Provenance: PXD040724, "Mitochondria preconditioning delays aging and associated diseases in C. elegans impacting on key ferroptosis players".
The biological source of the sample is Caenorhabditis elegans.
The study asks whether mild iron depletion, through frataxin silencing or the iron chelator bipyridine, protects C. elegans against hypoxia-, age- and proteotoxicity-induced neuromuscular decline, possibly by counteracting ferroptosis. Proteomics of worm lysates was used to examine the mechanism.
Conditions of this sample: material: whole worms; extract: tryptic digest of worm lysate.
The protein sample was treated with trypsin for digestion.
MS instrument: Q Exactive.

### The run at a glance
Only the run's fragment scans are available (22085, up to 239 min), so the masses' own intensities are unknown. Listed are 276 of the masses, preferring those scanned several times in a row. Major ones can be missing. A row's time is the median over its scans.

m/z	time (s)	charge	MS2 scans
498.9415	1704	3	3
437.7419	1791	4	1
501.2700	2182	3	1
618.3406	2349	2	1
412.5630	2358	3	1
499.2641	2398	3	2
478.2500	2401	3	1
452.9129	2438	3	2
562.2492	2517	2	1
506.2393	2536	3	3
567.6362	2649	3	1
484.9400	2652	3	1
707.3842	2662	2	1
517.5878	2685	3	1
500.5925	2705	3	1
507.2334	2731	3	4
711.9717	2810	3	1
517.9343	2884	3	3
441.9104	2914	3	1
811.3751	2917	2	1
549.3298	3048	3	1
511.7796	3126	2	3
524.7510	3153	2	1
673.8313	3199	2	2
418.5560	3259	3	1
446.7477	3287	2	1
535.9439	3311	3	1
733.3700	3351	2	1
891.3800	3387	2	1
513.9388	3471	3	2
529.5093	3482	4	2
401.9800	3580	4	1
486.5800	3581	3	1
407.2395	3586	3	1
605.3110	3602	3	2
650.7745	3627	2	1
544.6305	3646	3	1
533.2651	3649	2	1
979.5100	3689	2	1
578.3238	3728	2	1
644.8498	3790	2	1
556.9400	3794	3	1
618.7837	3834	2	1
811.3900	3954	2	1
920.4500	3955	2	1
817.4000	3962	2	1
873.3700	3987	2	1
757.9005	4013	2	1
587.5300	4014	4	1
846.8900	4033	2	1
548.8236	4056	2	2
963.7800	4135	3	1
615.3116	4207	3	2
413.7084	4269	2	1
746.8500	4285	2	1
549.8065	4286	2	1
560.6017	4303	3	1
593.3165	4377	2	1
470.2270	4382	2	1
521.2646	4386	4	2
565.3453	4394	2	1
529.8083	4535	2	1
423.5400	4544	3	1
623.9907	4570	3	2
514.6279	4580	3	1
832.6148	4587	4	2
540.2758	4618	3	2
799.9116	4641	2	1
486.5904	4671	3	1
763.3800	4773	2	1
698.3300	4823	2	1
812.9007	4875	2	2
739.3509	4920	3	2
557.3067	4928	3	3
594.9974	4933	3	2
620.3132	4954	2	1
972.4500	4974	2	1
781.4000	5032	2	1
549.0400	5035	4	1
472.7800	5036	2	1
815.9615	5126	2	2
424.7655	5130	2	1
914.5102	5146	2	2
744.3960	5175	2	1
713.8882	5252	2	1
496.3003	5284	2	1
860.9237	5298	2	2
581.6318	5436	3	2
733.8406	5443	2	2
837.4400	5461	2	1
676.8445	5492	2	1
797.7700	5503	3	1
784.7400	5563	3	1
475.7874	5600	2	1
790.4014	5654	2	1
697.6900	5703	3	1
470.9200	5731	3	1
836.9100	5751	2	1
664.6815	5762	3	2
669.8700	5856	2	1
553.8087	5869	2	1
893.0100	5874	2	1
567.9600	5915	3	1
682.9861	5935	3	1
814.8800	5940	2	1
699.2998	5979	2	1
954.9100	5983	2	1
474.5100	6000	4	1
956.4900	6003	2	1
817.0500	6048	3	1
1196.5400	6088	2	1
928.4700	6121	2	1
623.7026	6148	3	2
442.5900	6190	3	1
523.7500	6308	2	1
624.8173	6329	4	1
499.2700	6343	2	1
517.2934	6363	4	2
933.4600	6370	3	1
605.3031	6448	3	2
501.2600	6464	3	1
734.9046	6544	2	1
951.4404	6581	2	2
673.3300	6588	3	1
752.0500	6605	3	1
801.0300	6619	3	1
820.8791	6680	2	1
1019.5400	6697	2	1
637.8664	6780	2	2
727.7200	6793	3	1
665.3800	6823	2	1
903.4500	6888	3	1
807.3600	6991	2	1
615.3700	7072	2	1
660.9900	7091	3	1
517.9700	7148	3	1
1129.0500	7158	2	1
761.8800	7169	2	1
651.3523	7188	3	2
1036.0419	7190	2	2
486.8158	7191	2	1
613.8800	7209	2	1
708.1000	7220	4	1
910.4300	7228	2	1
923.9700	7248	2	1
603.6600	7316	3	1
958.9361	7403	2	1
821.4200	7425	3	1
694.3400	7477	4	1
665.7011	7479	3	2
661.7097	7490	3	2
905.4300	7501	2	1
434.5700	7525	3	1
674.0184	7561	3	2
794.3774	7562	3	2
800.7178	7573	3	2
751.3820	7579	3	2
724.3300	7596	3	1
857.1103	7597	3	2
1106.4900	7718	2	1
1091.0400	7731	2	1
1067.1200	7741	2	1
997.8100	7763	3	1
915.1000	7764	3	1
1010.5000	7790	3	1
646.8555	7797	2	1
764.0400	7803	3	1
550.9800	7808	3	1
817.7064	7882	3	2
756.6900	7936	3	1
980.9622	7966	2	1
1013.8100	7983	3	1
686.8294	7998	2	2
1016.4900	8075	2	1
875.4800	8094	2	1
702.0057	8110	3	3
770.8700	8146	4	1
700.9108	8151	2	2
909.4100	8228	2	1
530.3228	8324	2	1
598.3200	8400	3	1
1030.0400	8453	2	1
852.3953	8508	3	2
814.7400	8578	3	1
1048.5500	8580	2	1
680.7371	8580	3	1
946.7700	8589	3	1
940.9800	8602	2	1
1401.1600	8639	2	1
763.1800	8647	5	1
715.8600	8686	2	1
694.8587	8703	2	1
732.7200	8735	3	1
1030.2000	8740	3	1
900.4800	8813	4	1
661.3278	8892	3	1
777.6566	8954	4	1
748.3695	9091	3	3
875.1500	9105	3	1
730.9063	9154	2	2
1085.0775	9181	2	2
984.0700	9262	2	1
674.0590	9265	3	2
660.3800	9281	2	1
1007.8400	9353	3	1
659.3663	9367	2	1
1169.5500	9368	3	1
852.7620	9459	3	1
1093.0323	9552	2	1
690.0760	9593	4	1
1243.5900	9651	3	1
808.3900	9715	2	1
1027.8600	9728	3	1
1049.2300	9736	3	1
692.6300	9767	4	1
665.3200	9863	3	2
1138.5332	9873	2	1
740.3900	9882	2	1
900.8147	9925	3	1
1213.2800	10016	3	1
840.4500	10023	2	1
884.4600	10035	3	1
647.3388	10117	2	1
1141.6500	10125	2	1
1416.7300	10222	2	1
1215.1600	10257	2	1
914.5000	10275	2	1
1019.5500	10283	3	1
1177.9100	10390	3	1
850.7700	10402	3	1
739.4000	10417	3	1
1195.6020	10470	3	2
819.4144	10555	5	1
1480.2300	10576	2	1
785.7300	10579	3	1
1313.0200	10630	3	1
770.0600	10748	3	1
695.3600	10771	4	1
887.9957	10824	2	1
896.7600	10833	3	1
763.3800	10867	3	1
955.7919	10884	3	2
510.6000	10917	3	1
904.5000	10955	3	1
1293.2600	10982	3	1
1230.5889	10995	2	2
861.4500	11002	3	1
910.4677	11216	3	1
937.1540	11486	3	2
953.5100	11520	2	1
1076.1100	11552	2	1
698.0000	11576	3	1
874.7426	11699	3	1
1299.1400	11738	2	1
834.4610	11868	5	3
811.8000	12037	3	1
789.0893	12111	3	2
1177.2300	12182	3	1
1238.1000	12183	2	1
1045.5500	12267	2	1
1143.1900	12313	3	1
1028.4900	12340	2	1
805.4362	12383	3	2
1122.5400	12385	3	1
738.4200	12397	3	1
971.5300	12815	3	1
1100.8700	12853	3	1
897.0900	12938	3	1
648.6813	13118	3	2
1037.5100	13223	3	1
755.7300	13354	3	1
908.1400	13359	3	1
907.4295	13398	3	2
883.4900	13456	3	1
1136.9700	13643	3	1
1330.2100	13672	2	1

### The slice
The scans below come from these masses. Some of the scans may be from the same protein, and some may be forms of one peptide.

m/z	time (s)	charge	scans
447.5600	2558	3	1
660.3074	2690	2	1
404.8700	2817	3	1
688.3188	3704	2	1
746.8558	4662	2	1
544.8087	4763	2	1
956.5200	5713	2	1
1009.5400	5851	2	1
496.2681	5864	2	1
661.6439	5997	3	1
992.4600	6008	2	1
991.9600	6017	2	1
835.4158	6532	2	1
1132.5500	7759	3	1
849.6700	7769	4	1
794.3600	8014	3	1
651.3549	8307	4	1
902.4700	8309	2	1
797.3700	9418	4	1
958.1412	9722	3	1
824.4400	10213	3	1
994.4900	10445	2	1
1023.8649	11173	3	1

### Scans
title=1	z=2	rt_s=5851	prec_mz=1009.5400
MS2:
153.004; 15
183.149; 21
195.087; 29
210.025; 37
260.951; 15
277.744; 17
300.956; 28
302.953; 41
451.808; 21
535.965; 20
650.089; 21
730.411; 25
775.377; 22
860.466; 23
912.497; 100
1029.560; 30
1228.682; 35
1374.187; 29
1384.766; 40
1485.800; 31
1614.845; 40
Candidate sequences:
- GHPIGATGVAQAVELSNQLR (90%)
Identified fragments:
195.087	b2
730.411	y6
912.497	y18 2+
1029.560	y9
1228.682	y11
1384.766	y13
1485.800	y14

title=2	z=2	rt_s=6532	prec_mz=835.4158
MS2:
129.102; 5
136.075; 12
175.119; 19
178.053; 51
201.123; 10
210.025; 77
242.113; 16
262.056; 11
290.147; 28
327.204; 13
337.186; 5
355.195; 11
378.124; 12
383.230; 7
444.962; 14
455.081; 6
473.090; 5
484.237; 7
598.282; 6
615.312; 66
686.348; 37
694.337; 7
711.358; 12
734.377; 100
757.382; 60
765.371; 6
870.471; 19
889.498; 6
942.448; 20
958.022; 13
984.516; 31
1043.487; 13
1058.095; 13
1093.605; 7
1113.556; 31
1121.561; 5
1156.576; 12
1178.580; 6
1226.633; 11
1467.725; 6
Candidate sequences:
- MAPGSLENLAAPIDDR (99%)
Identified fragments:
175.119	y1
201.123	internal SL
242.113	internal PGS
290.147	y2
355.195	internal PGSL
598.282	y5-NH3
615.312	y5
686.348	y6
734.377	y14 2+
757.382	y7
870.471	y8
984.516	y9
1113.556	y10
1226.633	y11

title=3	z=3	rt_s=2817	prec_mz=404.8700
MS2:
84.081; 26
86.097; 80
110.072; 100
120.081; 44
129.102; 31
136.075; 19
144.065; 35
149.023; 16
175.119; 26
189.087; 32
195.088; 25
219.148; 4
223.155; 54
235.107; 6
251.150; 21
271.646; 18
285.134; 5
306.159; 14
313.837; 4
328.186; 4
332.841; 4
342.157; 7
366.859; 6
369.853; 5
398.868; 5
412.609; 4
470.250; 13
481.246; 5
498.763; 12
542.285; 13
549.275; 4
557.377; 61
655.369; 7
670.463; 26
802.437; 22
Candidate sequences:
- DTGHFLHVMR (99%)
Identified fragments:
86.097	imm(L/I)
110.072	imm(H)
120.081	imm(F)
175.119	y1
189.087	a2
195.088	internal GH
223.155	internal LH-CO
251.150	internal LH
271.646	y4 2+
285.134	internal HF
306.159	y2
313.837	y7 3+
328.186	y5 2+
332.841	y8 3+
342.157	internal GHF
398.868	prec-H2O 3+
470.250	y7 2+
498.763	y8 2+
542.285	y4
655.369	y5
802.437	y6

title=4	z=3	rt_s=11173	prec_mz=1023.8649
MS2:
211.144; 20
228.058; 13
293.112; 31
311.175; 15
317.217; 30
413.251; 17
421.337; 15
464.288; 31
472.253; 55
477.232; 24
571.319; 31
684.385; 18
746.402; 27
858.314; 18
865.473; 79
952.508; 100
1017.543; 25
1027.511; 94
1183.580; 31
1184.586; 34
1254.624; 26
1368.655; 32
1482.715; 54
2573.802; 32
Candidate sequences:
- ALYEVGLTGIPIFNVNNAC[Carbamidomethyl]ASGSSGLFLGK (90%)
Identified fragments:
211.144	internal IP
293.112	internal YE
317.217	y3
464.288	y4
472.253	internal PIFN
477.232	b4
571.319	internal PIFNV
746.402	b7
865.473	y9
952.508	y10
1017.543	b10
1183.580	y12
1184.586	y12 isotope
1254.624	y13
1368.655	y14
1482.715	y15

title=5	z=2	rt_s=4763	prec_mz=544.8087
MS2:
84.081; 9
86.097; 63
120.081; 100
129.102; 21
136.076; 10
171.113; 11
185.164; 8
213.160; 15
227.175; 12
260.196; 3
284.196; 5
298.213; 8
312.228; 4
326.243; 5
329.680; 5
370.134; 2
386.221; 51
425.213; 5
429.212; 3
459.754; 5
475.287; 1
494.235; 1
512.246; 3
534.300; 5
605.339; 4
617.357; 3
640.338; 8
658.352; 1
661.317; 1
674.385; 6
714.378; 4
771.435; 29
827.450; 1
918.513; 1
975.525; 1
Candidate sequences:
- LGFPGAAQSKI (99%)
Identified fragments:
84.081	imm(K-NH3)
86.097	imm(L/I)
120.081	imm(F)
171.113	b2
260.196	y2
386.221	y8 2+
425.213	internal PGAAQ
459.754	y9 2+
475.287	y4
512.246	internal PGAAQS
617.357	y6
674.385	y7
771.435	y8
975.525	y10

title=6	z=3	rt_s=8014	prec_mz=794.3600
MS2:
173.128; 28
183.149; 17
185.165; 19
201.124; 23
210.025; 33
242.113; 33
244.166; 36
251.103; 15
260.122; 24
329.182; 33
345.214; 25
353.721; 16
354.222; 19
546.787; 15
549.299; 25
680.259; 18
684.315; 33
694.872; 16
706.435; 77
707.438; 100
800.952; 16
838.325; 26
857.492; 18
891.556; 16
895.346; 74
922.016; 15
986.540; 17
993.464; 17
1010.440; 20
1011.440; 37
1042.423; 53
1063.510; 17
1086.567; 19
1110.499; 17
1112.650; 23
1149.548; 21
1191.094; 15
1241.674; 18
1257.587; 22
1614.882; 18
Candidate sequences:
- YSDIQQATVGYLFGGTC[Carbamidomethyl]C[Carbamidomethyl]GQR (90%)
Identified fragments:
251.103	b2
680.259	y5
838.325	y7
895.346	y8
1042.423	y9
1063.510	b10

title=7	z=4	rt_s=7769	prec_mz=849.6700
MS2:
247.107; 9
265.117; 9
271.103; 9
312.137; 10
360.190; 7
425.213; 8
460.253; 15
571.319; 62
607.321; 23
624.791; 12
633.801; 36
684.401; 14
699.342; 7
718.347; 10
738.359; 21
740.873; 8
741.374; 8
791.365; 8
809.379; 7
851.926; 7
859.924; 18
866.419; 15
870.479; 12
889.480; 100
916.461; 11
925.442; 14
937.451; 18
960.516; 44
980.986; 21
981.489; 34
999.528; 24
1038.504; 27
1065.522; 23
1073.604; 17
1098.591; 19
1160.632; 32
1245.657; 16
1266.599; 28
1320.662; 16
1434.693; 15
Candidate sequences:
- ALSVDKHISVMSETYGLEPAPMTAQMFGNAAK isolated at M+1 (90%)
Identified fragments:
460.253	y5
607.321	y6
624.791	y12-H2O 2+
633.801	y12 2+
738.359	y7
740.873	b14-H2O 2+
741.374	b14-NH3 2+
859.924	b16 2+
866.419	y8
916.461	b17 2+
937.451	y9
980.986	b18 2+
981.489	b18 2+ isotope
1038.504	y10
1266.599	y12
1434.693	y14

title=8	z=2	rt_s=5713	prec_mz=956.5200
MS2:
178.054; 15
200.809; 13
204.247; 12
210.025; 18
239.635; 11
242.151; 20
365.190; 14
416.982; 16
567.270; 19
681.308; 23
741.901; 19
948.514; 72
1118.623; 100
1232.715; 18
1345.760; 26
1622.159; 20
Candidate sequences:
- VAMQHNIGIGGAGVVGLYR (90%)
Identified fragments:
365.190	internal HNI
567.270	b5
681.308	b6
741.901	y15 2+
948.514	y10
1118.623	y12
1345.760	y14

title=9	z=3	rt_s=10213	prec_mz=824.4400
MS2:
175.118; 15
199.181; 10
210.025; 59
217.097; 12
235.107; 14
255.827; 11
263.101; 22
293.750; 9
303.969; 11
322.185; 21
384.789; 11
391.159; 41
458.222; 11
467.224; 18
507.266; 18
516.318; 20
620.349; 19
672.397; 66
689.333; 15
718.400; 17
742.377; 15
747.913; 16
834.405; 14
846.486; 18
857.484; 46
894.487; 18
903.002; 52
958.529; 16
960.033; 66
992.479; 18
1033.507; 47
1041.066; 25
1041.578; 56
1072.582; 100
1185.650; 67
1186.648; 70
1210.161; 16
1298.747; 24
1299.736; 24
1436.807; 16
Candidate sequences:
- FDQYLNALAHILNTGQGVVLER (99%)
Identified fragments:
175.118	y1
235.107	a2
263.101	b2
322.185	internal LAH
391.159	b3
516.318	y4
672.397	y6
718.400	y13 2+
857.484	y8
894.487	y17-NH3 2+
903.002	y17 2+
958.529	y9
1041.066	y19 2+
1072.582	y10
1185.650	y11
1186.648	y11 isotope
1298.747	y12

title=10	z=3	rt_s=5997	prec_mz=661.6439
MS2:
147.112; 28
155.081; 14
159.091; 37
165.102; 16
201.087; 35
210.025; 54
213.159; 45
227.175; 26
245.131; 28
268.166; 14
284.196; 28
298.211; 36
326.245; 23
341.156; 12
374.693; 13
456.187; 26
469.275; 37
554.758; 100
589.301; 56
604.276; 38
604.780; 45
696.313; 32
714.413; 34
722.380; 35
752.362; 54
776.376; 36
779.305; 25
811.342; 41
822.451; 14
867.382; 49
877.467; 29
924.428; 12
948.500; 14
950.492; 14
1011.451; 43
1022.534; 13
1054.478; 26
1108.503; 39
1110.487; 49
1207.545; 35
Candidate sequences:
- FC[Carbamidomethyl]KPGSVPGWDYPDMVK (90%)
Identified fragments:
147.112	y1
159.091	imm(W)
456.187	internal PGWD
589.301	y5
604.276	y10 2+
604.780	y10 2+ isotope
752.362	y6
776.376	b7
867.382	y7
1110.487	y9
1207.545	y10

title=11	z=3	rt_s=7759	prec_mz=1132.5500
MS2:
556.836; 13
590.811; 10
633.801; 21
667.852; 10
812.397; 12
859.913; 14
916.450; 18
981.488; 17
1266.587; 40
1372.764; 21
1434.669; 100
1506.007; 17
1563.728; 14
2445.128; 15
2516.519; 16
Candidate sequences:
- ALSVDKHISVMSETYGLEPAPMTAQMFGNAAK isolated at M+1 (60%)
Identified fragments:
633.801	y12 2+
859.913	b16 2+
916.450	b17 2+
1266.587	y12
1434.669	y14
1563.728	y15

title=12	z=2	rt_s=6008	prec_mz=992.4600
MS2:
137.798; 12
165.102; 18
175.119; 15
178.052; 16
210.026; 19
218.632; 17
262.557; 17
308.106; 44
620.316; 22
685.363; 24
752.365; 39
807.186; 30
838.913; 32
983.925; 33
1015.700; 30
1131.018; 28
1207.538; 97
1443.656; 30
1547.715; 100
Candidate sequences:
- FC[Carbamidomethyl]KPGSVPGWDYPDMVK isolated at M+1 (90%)
Identified fragments:
308.106	b2
752.365	y6
1207.538	y10
1547.715	y14

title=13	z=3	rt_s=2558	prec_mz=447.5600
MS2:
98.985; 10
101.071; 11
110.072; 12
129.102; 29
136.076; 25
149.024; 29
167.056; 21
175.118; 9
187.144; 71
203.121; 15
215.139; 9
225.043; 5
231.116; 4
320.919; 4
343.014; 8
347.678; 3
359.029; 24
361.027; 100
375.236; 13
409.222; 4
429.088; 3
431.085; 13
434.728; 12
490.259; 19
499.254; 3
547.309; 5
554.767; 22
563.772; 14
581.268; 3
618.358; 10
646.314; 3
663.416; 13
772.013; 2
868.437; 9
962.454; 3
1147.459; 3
Candidate sequences:
- TIEESYKDSLR (99%)
Identified fragments:
136.076	imm(Y)
175.118	y1
187.144	a2
215.139	b2
375.236	y3
434.728	y7 2+
490.259	y4
499.254	y8 2+
554.767	y9-H2O 2+
563.772	y9 2+
618.358	y5
868.437	y7

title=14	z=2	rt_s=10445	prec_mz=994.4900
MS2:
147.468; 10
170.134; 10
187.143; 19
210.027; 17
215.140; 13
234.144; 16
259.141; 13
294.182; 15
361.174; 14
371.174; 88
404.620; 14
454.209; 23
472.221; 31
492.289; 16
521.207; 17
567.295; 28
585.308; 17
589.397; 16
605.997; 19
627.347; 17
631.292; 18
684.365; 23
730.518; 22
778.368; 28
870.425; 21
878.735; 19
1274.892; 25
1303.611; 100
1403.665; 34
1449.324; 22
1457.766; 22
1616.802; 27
Candidate sequences:
- C[Carbamidomethyl]PITIVPWEAFYFESK isolated at M+1 (90%)
Identified fragments:
187.143	internal IT-CO
215.140	internal IT
234.144	y2
371.174	b3
454.209	b4-H2O
472.221	b4
567.295	b5-H2O
585.308	b5
684.365	b6
1303.611	y10
1616.802	y13

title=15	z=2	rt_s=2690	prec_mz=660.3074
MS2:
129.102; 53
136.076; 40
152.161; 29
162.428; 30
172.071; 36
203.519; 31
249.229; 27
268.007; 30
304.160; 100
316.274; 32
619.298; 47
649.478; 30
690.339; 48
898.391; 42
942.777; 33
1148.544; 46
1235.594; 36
Candidate sequences:
- GNTDEIATVDER (90%)
Identified fragments:
172.071	b2
304.160	y2
619.298	y5
690.339	y6
1148.544	y10

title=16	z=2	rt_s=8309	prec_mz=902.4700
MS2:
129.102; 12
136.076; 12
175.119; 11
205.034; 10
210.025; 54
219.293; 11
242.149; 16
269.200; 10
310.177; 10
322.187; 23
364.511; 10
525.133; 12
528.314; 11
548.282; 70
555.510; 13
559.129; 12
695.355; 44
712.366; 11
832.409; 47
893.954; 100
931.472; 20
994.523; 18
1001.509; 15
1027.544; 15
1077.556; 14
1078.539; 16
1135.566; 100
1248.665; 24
Candidate sequences:
- QLADQLGFVHFPEFR (90%)
Identified fragments:
175.119	y1
242.149	b2
322.187	y2
548.282	y4
695.355	y5
832.409	y6
893.954	prec-NH3 2+
931.472	y7
1078.539	y8
1135.566	y9
1248.665	y10

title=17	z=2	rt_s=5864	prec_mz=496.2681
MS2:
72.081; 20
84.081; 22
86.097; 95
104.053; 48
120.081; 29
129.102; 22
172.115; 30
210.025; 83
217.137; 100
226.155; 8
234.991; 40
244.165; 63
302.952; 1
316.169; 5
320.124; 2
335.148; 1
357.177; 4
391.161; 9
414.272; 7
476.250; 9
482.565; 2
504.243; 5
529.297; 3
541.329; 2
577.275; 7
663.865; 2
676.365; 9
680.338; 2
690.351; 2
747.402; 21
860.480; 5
Candidate sequences:
- MLAFDGIPK (99%)
Identified fragments:
84.081	imm(K-NH3)
86.097	imm(L/I)
104.053	imm(M)
120.081	imm(F)
129.102	y1-H2O
217.137	a2
226.155	y2-H2O
244.165	y2
316.169	b3
320.124	internal FDG
391.161	internal AFDG
414.272	y4
529.297	y5
676.365	y6
747.402	y7
860.480	y8

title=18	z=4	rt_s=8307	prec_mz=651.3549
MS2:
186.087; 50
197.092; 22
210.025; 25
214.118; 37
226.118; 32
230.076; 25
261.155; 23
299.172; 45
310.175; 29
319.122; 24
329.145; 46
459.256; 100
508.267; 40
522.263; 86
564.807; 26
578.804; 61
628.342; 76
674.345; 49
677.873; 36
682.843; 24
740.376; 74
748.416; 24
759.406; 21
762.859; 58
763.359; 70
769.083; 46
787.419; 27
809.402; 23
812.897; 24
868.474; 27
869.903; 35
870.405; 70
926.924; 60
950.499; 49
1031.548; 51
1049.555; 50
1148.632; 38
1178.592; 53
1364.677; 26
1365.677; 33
Candidate sequences:
- NALPQLHFWPHLVVYLNTPTNK (90%)
Identified fragments:
186.087	b2
261.155	y2
299.172	b3
459.256	y4
674.345	y6
748.416	y13 2+
950.499	y8
1031.548	y9-H2O
1049.555	y9
1148.632	y10
Looks chimeric with: VNDVC[Carbamidomethyl]WFYKPWFYK, 3+, precursor 651.31. Ions: b2 214.118, y2 310.175, b3 329.145, y5 740.376, y6 868.474, y9 1364.677

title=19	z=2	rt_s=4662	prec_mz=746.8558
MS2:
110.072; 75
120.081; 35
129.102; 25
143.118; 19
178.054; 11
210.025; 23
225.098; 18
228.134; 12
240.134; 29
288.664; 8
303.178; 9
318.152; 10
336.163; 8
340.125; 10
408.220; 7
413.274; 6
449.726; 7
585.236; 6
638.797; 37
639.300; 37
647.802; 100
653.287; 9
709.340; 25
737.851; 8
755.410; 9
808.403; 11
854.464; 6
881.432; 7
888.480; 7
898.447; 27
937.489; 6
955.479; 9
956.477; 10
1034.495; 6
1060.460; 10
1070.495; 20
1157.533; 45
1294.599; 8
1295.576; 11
Candidate sequences:
- TPHSDFVFANAMR (99%)
Identified fragments:
110.072	imm(H)
120.081	imm(F)
225.098	internal HS
318.152	b3-H2O
336.163	b3
340.125	internal HSD
638.797	y11-H2O 2+
639.300	y11-NH3 2+
647.802	y11 2+
709.340	y6
737.851	prec-H2O 2+
808.403	y7
955.479	y8
956.477	y8 isotope
1070.495	y9
1157.533	y10
1294.599	y11

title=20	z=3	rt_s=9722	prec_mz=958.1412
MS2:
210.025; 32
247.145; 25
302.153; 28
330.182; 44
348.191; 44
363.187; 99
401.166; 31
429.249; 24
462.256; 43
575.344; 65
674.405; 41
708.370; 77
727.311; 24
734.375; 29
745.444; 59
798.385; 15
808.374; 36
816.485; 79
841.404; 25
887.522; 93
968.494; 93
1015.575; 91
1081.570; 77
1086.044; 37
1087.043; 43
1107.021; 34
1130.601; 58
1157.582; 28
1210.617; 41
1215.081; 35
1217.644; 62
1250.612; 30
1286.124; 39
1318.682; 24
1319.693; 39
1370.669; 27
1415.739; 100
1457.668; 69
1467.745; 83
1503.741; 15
Candidate sequences:
- KIYDFMGLLEC[Carbamidomethyl]SPTSDGAAAAVLVSEK (99%)
Identified fragments:
302.153	internal MGL
363.187	y3
401.166	internal PTSD
462.256	y4
575.344	y5
674.405	y6
708.370	y15 2+
745.444	y7
798.385	b6
816.485	y8
887.522	y9
968.494	b8
1015.575	y11
1081.570	b9
1130.601	y12
1210.617	b10
1217.644	y13
1318.682	y14
1370.669	b11
1415.739	y15
1457.668	b12

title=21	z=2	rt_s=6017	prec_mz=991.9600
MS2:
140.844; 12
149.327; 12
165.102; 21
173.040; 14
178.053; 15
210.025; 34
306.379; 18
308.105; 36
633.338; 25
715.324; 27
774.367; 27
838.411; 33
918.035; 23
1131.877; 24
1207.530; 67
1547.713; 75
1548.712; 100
Candidate sequences:
- FC[Carbamidomethyl]KPGSVPGWDYPDMVK (60%)
Identified fragments:
308.105	b2
774.367	y14 2+
838.411	y15 2+
1207.530	y10
1547.713	y14
1548.712	y14 isotope

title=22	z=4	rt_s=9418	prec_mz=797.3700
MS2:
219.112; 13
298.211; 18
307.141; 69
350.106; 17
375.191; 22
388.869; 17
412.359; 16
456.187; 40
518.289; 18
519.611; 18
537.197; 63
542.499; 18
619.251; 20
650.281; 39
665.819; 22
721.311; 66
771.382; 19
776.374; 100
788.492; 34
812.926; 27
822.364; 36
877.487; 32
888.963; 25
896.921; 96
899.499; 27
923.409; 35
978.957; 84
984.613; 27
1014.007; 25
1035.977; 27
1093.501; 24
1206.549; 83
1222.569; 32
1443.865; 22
Candidate sequences:
- FC[Carbamidomethyl]KPGSVPGWDYPDMVKEAVTTALDDC[Carbamidomethyl]K (90%)
Identified fragments:
307.141	y2
456.187	internal PGWD
537.197	y4
619.251	internal PGWDY
650.281	y5
721.311	y6
776.374	b7
822.364	y7
896.921	y16 2+
923.409	y8
1035.977	y18 2+
1093.501	y10
1222.569	y11

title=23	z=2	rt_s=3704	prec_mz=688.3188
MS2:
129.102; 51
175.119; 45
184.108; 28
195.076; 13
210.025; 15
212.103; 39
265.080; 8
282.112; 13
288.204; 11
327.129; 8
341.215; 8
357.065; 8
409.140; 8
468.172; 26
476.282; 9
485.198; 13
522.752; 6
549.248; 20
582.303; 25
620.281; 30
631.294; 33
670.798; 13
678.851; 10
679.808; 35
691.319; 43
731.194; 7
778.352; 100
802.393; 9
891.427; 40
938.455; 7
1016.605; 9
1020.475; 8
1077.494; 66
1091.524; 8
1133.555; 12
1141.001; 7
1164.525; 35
Candidate sequences:
- NPSGELSAAMQDR (99%)
Identified fragments:
175.119	y1
184.108	a2
195.076	b2-NH3
212.103	b2
282.112	b3-NH3
468.172	b5-NH3
485.198	b5
549.248	y4
620.281	y5
631.294	y12 2+
679.808	prec-NH3 2+
691.319	y6
778.352	y7
891.427	y8
1020.475	y9
1077.494	y10
1164.525	y11

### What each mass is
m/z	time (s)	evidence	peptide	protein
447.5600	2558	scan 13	TIEESYKDSLR	nuo-4
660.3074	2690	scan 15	GNTDEIATVDER	nuo-4
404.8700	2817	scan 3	DTGHFLHVMR	nuo-4
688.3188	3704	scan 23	NPSGELSAAMQDR	nuo-4
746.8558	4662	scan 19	TPHSDFVFANAMR	nuo-4
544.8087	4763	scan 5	LGFPGAAQSKI	daf-22
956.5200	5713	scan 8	VAMQHNIGIGGAGVVGLYR	daf-22
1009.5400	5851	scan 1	GHPIGATGVAQAVELSNQLR	daf-22
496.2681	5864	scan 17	MLAFDGIPK	nuo-4
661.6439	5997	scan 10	FC[Carbamidomethyl]KPGSVPGWDYPDMVK	daf-22
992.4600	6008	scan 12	FC[Carbamidomethyl]KPGSVPGWDYPDMVK isolated at M+1	daf-22
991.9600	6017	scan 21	FC[Carbamidomethyl]KPGSVPGWDYPDMVK (uncertain)	daf-22, if the peptide is right
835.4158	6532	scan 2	MAPGSLENLAAPIDDR	daf-22
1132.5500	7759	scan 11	ALSVDKHISVMSETYGLEPAPMTAQMFGNAAK isolated at M+1 (uncertain)	daf-22, if the peptide is right
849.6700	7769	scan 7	ALSVDKHISVMSETYGLEPAPMTAQMFGNAAK isolated at M+1	daf-22
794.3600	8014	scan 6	YSDIQQATVGYLFGGTC[Carbamidomethyl]C[Carbamidomethyl]GQR	daf-22
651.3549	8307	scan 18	NALPQLHFWPHLVVYLNTPTNK	nuo-4
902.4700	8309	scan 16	QLADQLGFVHFPEFR	nuo-4
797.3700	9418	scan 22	FC[Carbamidomethyl]KPGSVPGWDYPDMVKEAVTTALDDC[Carbamidomethyl]K	daf-22
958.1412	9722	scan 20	KIYDFMGLLEC[Carbamidomethyl]SPTSDGAAAAVLVSEK	daf-22
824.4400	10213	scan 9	FDQYLNALAHILNTGQGVVLER	nuo-4
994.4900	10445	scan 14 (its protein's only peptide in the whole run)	C[Carbamidomethyl]PITIVPWEAFYFESK isolated at M+1	Y43F8C.13 (rests on one peptide)
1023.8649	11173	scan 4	ALYEVGLTGIPIFNVNNAC[Carbamidomethyl]ASGSSGLFLGK	daf-22

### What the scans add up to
- Scans 1, 2, 4, 5, 6, 7, 8, 10, 12, 20 and 22: 10 peptides of Non-specific lipid-transfer protein-like 2 (daf-22, G5EDP2). These scans cover residues 18-45, 48-98, 117-164, 210-236, 351-370 and 383-412 of its 412 residues. Scans 11 and 21 may belong here too.
- Scans 3, 9, 13, 15, 16, 17, 18, 19 and 23: 9 peptides of NADH dehydrogenase [ubiquinone] 1 alpha subcomplex subunit 10, mitochondrial (nuo-4, Q21233). These scans cover residues 91-105, 140-152, 158-192, 211-232, 241-252, 256-266, 335-343 and 355-364 of its 436 residues.